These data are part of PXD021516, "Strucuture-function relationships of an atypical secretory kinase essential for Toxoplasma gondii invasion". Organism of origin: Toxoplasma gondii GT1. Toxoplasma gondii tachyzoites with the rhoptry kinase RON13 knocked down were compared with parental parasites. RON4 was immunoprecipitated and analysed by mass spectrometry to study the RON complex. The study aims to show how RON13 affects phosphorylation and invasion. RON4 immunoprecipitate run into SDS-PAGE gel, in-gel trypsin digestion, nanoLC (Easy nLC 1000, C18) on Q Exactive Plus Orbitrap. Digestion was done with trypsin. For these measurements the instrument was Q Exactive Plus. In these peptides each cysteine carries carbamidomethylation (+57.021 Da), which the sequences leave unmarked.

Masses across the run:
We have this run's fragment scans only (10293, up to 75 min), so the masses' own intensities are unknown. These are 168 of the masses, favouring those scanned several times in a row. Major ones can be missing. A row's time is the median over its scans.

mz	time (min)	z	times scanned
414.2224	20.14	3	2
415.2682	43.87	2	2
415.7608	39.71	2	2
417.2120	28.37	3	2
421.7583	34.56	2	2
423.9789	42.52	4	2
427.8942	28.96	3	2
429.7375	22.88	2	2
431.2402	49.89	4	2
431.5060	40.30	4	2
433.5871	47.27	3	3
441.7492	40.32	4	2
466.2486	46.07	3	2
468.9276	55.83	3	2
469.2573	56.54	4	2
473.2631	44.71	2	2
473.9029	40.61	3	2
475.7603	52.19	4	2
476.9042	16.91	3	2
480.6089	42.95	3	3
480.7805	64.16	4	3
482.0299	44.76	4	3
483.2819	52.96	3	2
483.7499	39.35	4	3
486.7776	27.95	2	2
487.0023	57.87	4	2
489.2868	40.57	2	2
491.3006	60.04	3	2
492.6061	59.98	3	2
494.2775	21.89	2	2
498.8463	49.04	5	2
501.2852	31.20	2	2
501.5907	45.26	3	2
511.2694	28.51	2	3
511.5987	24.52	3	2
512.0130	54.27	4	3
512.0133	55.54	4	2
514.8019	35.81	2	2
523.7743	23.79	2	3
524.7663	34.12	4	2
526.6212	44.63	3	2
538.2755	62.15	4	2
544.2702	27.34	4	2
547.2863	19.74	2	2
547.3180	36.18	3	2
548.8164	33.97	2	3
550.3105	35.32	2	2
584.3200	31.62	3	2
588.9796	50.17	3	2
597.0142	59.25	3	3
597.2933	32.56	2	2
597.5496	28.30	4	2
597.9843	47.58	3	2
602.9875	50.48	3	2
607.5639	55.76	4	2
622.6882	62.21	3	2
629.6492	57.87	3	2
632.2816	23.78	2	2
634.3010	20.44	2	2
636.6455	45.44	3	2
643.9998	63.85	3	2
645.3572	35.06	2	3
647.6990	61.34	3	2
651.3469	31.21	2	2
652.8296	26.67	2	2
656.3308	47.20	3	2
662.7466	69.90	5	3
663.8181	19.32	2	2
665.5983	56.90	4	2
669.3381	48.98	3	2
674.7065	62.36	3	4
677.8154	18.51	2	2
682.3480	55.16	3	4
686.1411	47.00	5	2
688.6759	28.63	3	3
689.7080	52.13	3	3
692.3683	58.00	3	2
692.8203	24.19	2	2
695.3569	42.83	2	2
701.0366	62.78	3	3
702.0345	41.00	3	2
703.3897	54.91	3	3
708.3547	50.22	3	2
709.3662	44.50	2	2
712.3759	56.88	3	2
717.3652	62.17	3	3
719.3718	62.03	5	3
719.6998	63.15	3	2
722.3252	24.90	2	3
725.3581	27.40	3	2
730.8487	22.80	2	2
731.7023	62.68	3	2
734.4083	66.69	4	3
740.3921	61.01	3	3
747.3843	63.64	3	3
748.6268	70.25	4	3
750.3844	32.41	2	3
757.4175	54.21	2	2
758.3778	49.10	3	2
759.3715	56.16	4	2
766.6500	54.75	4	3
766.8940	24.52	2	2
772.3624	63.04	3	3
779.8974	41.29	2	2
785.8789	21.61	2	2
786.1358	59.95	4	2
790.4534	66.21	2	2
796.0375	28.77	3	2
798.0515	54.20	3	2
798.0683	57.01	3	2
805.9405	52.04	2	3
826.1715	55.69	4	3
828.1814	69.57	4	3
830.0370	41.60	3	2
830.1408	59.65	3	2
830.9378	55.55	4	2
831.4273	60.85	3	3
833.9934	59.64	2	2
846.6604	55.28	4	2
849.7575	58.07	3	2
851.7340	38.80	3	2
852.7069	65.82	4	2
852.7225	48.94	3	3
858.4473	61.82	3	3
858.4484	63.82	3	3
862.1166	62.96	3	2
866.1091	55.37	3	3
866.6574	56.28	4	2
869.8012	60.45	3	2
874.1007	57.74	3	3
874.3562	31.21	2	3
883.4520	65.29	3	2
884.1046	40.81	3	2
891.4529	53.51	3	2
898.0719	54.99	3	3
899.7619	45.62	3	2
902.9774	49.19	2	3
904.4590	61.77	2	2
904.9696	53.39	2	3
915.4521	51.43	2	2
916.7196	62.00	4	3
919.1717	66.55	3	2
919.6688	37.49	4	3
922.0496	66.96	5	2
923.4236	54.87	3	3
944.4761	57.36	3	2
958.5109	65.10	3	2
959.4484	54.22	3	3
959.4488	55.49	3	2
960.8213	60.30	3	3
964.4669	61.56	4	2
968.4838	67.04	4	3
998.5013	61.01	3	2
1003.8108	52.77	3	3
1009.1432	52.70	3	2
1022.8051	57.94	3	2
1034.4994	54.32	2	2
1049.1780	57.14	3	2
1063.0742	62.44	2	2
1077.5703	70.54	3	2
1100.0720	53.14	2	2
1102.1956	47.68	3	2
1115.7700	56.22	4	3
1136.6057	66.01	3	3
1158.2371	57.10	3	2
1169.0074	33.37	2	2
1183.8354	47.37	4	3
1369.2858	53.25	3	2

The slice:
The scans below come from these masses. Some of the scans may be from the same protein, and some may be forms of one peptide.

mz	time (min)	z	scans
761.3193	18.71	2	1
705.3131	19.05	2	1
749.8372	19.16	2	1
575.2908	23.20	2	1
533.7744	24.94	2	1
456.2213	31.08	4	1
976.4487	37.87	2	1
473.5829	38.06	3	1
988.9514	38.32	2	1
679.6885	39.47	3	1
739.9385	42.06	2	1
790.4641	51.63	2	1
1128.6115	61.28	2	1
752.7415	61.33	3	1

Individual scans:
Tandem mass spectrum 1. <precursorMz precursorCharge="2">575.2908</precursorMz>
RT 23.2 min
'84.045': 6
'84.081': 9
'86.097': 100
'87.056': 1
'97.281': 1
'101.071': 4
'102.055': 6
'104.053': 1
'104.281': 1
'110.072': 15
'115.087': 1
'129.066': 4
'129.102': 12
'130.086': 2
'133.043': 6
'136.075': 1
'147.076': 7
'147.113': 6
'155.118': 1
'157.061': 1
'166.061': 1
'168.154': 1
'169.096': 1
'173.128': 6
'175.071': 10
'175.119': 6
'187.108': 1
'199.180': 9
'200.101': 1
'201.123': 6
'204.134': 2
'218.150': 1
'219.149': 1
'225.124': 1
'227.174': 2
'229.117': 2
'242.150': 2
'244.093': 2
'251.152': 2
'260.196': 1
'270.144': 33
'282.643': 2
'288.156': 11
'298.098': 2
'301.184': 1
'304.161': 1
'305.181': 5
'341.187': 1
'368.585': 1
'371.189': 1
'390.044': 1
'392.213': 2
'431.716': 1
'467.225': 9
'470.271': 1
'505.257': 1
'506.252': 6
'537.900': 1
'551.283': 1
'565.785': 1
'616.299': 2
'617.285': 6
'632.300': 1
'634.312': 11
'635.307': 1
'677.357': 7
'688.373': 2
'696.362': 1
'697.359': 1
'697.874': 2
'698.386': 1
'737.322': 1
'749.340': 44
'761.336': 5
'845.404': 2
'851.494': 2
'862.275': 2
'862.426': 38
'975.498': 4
First choice: SSILDQNSSAK
Certainty: near certain, 99%
From: BOS complex subunit NCLN (TGGT1_231130, S7V256)
Peak assignments:
84.045 immonium Q-NH3
84.081 immonium K-NH3
86.097 immonium L/I
87.056 immonium N
101.071 immonium Q
129.102 y1-H2O
130.086 y1-NH3
147.076 a2
147.113 y1
157.061 b2-H2O
175.071 b2
199.180 int(IL-CO)
201.123 y2-NH3
218.150 y2
227.174 int(IL)
229.117 int(LD)
244.093 int(DQ)
270.144 b3-H2O
288.156 b3
305.181 y3
392.213 y4
431.716 y8++
506.252 y5
616.299 y6-H2O
617.285 y6-NH3
634.312 y6
749.340 y7
845.404 b8
862.426 y8

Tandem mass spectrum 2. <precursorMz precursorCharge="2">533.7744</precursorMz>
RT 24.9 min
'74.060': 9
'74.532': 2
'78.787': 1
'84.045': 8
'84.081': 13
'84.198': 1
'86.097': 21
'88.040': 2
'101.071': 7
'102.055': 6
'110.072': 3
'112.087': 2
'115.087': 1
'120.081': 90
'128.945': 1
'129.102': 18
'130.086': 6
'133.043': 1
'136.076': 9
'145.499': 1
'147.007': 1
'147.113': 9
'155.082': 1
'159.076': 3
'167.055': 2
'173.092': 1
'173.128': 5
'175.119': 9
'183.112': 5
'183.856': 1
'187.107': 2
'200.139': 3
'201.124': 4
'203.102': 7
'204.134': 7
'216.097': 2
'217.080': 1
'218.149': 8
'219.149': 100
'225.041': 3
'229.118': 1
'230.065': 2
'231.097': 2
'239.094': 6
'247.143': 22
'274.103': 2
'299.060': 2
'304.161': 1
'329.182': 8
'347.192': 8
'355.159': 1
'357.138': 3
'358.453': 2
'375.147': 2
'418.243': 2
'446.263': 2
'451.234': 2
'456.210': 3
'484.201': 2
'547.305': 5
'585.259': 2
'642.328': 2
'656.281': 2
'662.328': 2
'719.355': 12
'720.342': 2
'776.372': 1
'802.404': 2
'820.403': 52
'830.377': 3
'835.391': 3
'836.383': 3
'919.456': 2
First choice: FVTGDTVEAK
Certainty: near certain, 99%
From: SWI2/SNF2 ISWI-like (AT hook) (TGGT1_273870, S7V4B2)
Peak assignments:
74.060 immonium T
84.045 immonium E-H2O
84.081 immonium K-NH3
88.040 immonium D
102.055 immonium E
120.081 immonium F
129.102 y1-H2O
130.086 y1-NH3
147.113 y1
159.076 int(TG)
200.139 y2-H2O
201.124 y2-NH3
217.080 int(DT)
218.149 y2
219.149 a2
229.118 int(VE)
247.143 b2
274.103 int(TGD)
329.182 y3-H2O
347.192 y3
446.263 y4
451.234 y9-H2O++
547.305 y5
662.328 y6
719.355 y7
720.342 b7
802.404 y8-H2O
820.403 y8
919.456 y9

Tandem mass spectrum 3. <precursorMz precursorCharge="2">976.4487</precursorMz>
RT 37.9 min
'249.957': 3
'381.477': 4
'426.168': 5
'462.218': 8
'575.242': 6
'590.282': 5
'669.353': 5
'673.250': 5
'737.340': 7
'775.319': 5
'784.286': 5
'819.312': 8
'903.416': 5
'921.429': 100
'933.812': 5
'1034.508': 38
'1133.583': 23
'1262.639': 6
First choice: TGSSENNEVLPSFQDAEK
Certainty: very likely, 90%
From: Uncharacterized protein (TGGT1_212210, S7WBM6)
Peak assignments:
462.218 y4
575.242 int(PSFQD)
590.282 y5
673.250 b7-NH3
737.340 y6
819.312 b8
903.416 y8-H2O
921.429 y8
1034.508 y9
1133.583 y10
1262.639 y11

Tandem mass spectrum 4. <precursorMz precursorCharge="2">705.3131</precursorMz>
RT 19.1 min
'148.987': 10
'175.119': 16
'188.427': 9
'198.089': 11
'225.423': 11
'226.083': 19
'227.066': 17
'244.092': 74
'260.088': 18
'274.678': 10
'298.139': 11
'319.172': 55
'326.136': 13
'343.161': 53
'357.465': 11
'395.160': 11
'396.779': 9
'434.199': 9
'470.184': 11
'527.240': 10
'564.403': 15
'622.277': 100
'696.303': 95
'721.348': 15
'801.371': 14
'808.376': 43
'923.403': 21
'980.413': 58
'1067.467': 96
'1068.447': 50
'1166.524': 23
First choice: QDVSGDSVSTDSGR
Certainty: near certain, 99%
From: Tyrosine specific protein phosphatases domain-containing protein (TGGT1_221230, S7ULC3)
Peak assignments:
175.119 y1
226.083 b2-H2O
227.066 b2-NH3
244.092 b2
260.088 int(SGD)
319.172 y3
326.136 b3-NH3
343.161 b3
434.199 y4
470.184 b5-NH3
622.277 y6
696.303 parent-H2O++
721.348 y7
808.376 y8
923.403 y9
1067.467 y11
1166.524 y12

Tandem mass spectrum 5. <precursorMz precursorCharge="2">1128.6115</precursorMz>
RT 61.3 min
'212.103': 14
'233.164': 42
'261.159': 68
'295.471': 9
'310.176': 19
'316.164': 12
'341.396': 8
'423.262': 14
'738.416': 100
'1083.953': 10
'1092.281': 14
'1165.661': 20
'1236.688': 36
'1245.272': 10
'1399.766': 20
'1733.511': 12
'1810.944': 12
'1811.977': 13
First choice: FLANPNSLYANSLLPAFLYK
Certainty: very likely, 90%
From: BOS complex subunit NCLN (TGGT1_231130, S7V256)
Peak assignments:
212.103 int(NP)
233.164 a2
261.159 b2
310.176 y2
316.164 int(PAF)
423.262 y3
738.416 y6
1165.661 y10
1236.688 y11
1399.766 y12
1810.944 y16

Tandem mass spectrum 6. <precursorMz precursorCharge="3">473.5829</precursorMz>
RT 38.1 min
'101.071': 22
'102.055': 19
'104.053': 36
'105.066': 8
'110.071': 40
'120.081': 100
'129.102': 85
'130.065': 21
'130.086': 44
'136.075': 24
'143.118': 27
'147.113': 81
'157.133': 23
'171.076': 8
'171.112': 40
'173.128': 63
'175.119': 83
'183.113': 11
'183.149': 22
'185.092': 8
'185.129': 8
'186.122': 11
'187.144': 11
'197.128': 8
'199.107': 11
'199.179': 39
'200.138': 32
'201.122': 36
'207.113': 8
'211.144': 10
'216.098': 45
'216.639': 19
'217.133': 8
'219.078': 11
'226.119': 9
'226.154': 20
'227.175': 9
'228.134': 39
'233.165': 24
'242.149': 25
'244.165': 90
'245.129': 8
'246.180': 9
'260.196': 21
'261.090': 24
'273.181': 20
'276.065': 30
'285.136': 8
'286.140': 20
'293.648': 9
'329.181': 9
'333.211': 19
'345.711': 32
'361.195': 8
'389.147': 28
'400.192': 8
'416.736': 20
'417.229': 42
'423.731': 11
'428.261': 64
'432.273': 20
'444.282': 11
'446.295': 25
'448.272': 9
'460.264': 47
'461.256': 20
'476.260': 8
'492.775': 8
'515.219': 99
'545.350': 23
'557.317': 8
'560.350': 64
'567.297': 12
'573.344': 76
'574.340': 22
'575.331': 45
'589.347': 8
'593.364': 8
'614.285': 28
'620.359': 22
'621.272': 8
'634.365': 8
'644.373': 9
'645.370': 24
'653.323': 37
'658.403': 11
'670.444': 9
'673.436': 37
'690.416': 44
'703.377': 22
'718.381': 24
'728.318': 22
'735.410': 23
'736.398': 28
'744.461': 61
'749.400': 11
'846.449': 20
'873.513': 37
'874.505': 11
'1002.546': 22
First choice: IGDMEEALSAVKR
Certainty: near certain, 99%
From: Prefoldin subunit 3 (TGGT1_257490, S7UZ96)
Peak assignments:
102.055 immonium E
104.053 immonium M
143.118 a2
171.112 b2
175.119 y1
286.140 b3
428.261 y8-H2O++
492.775 y9-H2O++
560.350 y5
567.297 y10++
653.323 y12++
673.436 y6
744.461 y7
873.513 y8
1002.546 y9

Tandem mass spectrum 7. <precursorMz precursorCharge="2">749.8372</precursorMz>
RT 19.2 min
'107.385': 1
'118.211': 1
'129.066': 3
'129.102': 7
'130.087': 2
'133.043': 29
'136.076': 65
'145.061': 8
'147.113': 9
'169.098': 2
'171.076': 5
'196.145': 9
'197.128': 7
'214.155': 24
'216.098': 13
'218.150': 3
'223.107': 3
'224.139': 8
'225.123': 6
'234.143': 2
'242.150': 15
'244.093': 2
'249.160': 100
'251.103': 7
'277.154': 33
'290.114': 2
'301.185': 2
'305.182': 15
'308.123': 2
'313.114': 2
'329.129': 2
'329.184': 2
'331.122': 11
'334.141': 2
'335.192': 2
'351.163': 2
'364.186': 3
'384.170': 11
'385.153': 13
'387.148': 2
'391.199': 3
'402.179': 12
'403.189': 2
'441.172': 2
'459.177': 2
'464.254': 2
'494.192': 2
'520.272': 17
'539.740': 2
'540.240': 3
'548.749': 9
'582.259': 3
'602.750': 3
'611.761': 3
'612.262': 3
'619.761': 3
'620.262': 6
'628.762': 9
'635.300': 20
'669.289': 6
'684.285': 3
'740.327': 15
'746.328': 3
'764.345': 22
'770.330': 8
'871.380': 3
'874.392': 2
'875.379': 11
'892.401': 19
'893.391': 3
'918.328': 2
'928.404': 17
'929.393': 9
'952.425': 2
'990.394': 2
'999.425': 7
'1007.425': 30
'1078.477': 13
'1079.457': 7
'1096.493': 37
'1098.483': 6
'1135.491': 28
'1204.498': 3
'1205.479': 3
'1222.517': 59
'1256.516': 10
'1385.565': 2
First choice: LYSGADQEDSQSAK
Certainty: near certain, 99%
From: BOS complex subunit NCLN (TGGT1_231130, S7V256)
Peak assignments:
129.066 int(GA)
129.102 y1-H2O
130.087 y1-NH3
136.076 immonium Y
145.061 int(SG)
147.113 y1
216.098 int(SQ)
218.150 y2
223.107 int(YS-CO)
244.093 int(DQ)
249.160 a2
251.103 int(YS)
277.154 b2
290.114 int(YSG-H2O)
305.182 y3
308.123 int(YSG)
313.114 int(DSQ-H2O)
331.122 int(DSQ)
364.186 b3
520.272 y5
539.740 y10++
540.240 y10++ isotope
602.750 y12-H2O++
611.761 y12++
612.262 y12++ isotope
635.300 y6
684.285 y13-H2O++
746.328 y7-H2O
764.345 y7
874.392 y8-H2O
875.379 y8-NH3
892.401 y8
990.394 y9-NH3
1007.425 y9
1078.477 y10
1135.491 y11
1204.498 y12-H2O
1205.479 y12-NH3
1222.517 y12
1385.565 y13
Looks chimeric with: QICPAGTTSSCTSK, 2+, precursor 749.34. Ions: y2 234.143, b2 242.150, y3 335.192, b3 402.179, y5 582.259, y6 669.289, y7 770.330, y8 871.380, y9 928.404, y11 1096.493, y12 1256.516

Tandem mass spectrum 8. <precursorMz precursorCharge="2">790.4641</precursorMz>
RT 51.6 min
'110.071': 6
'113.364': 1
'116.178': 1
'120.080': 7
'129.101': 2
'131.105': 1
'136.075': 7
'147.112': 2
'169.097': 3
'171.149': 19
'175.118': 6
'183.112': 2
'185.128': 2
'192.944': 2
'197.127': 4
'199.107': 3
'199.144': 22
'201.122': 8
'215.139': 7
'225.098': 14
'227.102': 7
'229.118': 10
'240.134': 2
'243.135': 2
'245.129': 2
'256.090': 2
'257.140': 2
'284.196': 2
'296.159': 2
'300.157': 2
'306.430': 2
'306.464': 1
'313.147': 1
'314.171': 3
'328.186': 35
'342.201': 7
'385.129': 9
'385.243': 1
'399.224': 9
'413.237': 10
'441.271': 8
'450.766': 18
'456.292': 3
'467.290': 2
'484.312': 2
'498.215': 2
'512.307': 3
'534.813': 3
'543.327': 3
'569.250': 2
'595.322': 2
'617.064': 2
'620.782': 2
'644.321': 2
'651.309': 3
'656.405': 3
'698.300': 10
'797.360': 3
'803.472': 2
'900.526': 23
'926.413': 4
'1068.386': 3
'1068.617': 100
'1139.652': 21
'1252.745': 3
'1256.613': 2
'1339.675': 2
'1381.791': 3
First choice: VVEIAPAPFLSPALR
Certainty: near certain, 99%
From: pyruvate carboxylase (TGGT1_284190, S7UMR6)
Peak assignments:
120.080 immonium F
169.097 int(AP)
171.149 a2
175.118 y1
183.112 int(LS-H2O)
185.128 int(IA)
199.144 b2
201.122 int(LS)
215.139 int(EI-CO)
229.118 int(VE)
240.134 int(APA)
243.135 int(EI)
245.129 int(PF)
296.159 int(EIA-H2O)
314.171 int(EIA)
328.186 b3
342.201 int(VEI)
413.237 int(VEIA)
441.271 b4
450.766 y8++
456.292 y4
484.312 a5
512.307 b5
534.813 y10++
543.327 y5
656.405 y6
803.472 y7
900.526 y8
1068.617 y10
1139.652 y11
1252.745 y12
1381.791 y13

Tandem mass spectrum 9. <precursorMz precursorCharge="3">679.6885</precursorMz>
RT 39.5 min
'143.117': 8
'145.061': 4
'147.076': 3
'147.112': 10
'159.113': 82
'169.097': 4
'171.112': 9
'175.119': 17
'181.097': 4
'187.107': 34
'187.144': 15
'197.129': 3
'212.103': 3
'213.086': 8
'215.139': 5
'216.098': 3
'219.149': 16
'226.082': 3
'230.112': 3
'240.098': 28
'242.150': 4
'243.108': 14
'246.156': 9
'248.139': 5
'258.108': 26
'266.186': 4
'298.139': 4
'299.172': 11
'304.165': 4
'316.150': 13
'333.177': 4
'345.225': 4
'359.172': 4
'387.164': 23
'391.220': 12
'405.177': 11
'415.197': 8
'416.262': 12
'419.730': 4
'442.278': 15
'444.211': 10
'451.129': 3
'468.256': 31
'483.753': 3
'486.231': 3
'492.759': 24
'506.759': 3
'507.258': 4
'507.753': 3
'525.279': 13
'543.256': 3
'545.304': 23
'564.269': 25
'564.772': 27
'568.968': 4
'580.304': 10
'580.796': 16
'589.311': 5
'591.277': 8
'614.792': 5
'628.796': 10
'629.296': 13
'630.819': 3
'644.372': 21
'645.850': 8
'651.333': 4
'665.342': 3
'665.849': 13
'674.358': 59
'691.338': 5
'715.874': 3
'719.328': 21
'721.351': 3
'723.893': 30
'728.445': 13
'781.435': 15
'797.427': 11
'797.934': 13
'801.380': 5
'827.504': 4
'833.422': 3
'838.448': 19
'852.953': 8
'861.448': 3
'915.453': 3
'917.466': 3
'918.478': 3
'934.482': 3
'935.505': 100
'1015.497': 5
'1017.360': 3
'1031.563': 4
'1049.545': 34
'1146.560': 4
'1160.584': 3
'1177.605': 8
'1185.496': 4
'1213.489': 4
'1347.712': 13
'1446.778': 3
First choice: SVEQFVGLQNPGHVEAVAR
Certainty: near certain, 99%
From: Prefoldin subunit 3 (TGGT1_257490, S7UZ96)
Peak assignments:
143.117 int(GL-CO)
159.113 a2
169.097 b2-H2O
171.112 int(GL)
175.119 y1
187.107 b2
212.103 int(NP)
230.112 int(EQ-CO)
240.098 int(EQ-H2O)
242.150 int(LQ)
243.108 int(QN)
246.156 y2
258.108 int(EQ)
298.139 b3-H2O
299.172 int(GLQ)
304.165 int(FVG)
316.150 b3
345.225 y3
387.164 int(EQF-H2O)
391.220 y7++
405.177 int(EQF)
416.262 y4
419.730 y8++
444.211 b4
468.256 y9++
525.279 y10++
545.304 y5
580.304 y11-H2O++
580.796 y11-NH3++
589.311 y11++
591.277 b5
644.372 y6
645.850 y12++
665.849 y13-NH3++
674.358 y13++
723.893 y14++
781.435 y7
797.427 y15++
797.934 y15++ isotope
838.448 y8
917.466 y17-NH3++
918.478 y9-NH3
935.505 y9
1049.545 y10
1160.584 y11-NH3
1177.605 y11
1347.712 y13
1446.778 y14

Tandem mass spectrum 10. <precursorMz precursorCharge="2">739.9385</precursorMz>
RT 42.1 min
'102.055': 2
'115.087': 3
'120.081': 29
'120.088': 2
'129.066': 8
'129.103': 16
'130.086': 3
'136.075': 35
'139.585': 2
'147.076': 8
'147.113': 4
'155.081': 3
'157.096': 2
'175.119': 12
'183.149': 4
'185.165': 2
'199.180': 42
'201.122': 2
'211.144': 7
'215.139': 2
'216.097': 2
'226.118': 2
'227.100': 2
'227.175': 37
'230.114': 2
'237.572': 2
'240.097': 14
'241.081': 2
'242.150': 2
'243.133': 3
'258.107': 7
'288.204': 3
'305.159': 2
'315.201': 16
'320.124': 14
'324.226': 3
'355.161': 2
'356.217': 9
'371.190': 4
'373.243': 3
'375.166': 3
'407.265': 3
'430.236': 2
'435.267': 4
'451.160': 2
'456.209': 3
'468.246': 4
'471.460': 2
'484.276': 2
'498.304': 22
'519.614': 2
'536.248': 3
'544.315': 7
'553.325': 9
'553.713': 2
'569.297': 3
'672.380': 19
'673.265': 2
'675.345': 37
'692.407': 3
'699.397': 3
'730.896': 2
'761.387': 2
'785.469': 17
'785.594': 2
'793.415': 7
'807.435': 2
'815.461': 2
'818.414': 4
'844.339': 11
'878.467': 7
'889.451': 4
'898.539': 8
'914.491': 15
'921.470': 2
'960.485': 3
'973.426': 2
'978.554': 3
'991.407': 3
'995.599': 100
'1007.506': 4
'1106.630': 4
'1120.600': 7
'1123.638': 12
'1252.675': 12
First choice: LLEQPLLQQQLR
Certainty: near certain, 99%
From: BOS complex subunit NCLN (TGGT1_231130, S7V256)
Peak assignments:
102.055 immonium E
175.119 y1
183.149 int(PL-CO)
199.180 a2
211.144 int(PL)
215.139 int(LE-CO)
226.118 int(QP)
227.175 b2
230.114 int(EQ-CO)
240.097 int(EQ-H2O)
242.150 int(LQ)
243.133 int(LE)
258.107 int(EQ)
288.204 y2
324.226 int(PLL)
355.161 int(EQP)
356.217 b3
371.190 int(LEQ)
468.246 int(LEQP)
484.276 b4
498.304 y8++
544.315 y4
672.380 y5
785.469 y6
898.539 y7
995.599 y8
1106.630 y9-NH3

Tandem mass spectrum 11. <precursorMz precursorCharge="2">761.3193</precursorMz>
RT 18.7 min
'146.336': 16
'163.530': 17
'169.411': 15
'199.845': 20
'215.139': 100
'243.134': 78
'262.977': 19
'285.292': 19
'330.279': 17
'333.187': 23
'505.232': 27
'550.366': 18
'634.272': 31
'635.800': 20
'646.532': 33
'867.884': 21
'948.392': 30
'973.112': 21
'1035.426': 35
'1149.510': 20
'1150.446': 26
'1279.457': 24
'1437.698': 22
First choice: LEEDSGEGAEGDASR
Certainty: near certain, 99%
From: SWI2/SNF2 ISWI-like (AT hook) (TGGT1_273870, S7V4B2)
Peak assignments:
215.139 a2
243.134 b2
333.187 y3
505.232 y5
634.272 y6
948.392 y10
1035.426 y11
1150.446 y12

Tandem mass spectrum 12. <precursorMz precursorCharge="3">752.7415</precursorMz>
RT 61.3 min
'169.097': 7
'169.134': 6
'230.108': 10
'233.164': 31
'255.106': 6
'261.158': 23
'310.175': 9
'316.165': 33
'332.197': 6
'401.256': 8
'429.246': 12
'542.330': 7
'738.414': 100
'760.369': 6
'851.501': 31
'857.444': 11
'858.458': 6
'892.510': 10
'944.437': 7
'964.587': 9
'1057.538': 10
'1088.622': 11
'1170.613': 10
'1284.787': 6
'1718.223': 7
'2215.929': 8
The same neutral mass as scan 5, at another charge and at about the same time. Shared peaks include scan 5's b2, y2 and y6.
First choice: FLANPNSLYANSLLPAFLYK
Certainty: very likely, 90%
From: BOS complex subunit NCLN (TGGT1_231130, S7V256)
Peak assignments:
169.097 int(PA)
233.164 a2
261.158 b2
310.175 y2
316.165 int(PAF)
332.197 b3
429.246 int(LPAF)
738.414 y6
851.501 y7
857.444 b8
964.587 y8

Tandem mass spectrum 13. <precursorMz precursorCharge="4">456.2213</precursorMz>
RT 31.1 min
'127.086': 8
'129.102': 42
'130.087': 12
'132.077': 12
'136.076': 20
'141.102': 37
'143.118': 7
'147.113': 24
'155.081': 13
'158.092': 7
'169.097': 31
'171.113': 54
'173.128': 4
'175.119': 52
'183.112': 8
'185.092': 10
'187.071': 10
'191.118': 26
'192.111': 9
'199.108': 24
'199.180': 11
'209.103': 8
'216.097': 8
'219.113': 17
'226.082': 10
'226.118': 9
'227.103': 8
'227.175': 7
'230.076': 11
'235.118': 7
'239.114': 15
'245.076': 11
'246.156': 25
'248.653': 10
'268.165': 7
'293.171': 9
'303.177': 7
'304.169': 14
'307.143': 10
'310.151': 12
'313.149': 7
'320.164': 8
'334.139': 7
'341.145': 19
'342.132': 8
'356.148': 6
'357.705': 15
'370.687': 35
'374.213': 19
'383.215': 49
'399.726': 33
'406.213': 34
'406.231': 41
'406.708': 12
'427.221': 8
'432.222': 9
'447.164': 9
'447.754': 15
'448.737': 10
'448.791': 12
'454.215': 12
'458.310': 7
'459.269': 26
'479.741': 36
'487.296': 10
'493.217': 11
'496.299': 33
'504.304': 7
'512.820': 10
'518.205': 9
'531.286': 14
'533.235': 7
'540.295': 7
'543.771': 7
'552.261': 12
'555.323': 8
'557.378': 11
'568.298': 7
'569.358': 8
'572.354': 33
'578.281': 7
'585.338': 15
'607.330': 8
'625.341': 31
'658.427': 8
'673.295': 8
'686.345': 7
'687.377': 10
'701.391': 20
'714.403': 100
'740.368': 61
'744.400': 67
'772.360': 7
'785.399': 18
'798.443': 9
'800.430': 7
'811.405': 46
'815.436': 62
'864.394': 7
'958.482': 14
First choice: NQTHAPSGAFADELHAR
Certainty: near certain, 99%
From: BOS complex subunit NCLN (TGGT1_231130, S7V256)
Peak assignments:
158.092 y1-NH3
175.119 y1
192.111 y3++
216.097 int(SGA)
226.082 b2-NH3
246.156 y2
248.653 y4++
304.169 y5-H2O++
310.151 int(THA)
313.149 int(APSG)
320.164 y8+++
334.139 int(FAD)
370.687 y6++
383.215 y3
479.741 y8++
496.299 y4
543.771 y10++
578.281 y11-H2O++
607.330 y5-H2O
625.341 y5
740.368 y6
811.405 y7
864.394 b9
958.482 y8

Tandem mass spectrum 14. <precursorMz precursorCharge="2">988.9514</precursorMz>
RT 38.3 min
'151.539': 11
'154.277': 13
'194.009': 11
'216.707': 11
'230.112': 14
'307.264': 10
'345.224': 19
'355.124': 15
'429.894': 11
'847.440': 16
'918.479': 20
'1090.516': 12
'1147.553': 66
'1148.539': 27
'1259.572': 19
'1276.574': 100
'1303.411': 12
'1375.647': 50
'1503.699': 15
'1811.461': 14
First choice: ENETQVEGGDASWTQGLR
Certainty: very likely, 90%
From: SWI2/SNF2 ISWI-like (AT hook) (TGGT1_273870, S7V4B2)
Peak assignments:
230.112 int(TQ)
345.224 y3
355.124 b3-H2O
847.440 y7
918.479 y8
1090.516 y10
1147.553 y11
1259.572 y12-NH3
1276.574 y12
1375.647 y13
1503.699 y14

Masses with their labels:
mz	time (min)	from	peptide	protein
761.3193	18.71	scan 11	LEEDSGEGAEGDASR	SWI2/SNF2 ISWI-like (AT hook) (S7V4B2)
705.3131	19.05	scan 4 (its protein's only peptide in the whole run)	QDVSGDSVSTDSGR	Tyrosine specific protein phosphatases domain-containing protein (S7ULC3) (rests on one peptide)
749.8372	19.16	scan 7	LYSGADQEDSQSAK	BOS complex subunit NCLN (S7V256)
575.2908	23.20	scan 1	SSILDQNSSAK	BOS complex subunit NCLN (S7V256)
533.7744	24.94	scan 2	FVTGDTVEAK	SWI2/SNF2 ISWI-like (AT hook) (S7V4B2)
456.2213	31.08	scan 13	NQTHAPSGAFADELHAR	BOS complex subunit NCLN (S7V256)
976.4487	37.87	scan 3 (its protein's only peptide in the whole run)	TGSSENNEVLPSFQDAEK	Uncharacterized protein (S7WBM6) (rests on one peptide)
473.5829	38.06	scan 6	IGDMEEALSAVKR	Prefoldin subunit 3 (S7UZ96)
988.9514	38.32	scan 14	ENETQVEGGDASWTQGLR	SWI2/SNF2 ISWI-like (AT hook) (S7V4B2)
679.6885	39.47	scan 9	SVEQFVGLQNPGHVEAVAR	Prefoldin subunit 3 (S7UZ96)
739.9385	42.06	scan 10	LLEQPLLQQQLR	BOS complex subunit NCLN (S7V256)
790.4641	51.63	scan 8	VVEIAPAPFLSPALR	pyruvate carboxylase (S7UMR6)
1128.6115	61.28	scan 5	FLANPNSLYANSLLPAFLYK	BOS complex subunit NCLN (S7V256)
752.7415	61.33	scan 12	FLANPNSLYANSLLPAFLYK	BOS complex subunit NCLN (S7V256)

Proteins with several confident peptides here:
- Scans 1, 5, 7, 10, 12 and 13: 5 peptides of BOS complex subunit NCLN (TGGT1_231130, S7V256). These scans cover residues 154-165, 265-284, 378-391, 523-533 and 602-618 of its 711 residues.
- Scans 2, 11 and 14: 3 peptides of SWI2/SNF2 ISWI-like (AT hook) (TGGT1_273870, S7V4B2). These scans cover residues 166-180, 629-638 and 906-923 of its 1556 residues.
- Scans 6 and 9: 2 peptides of Prefoldin subunit 3 (TGGT1_257490, S7UZ96). These scans cover residues 49-67 and 91-103 of its 218 residues.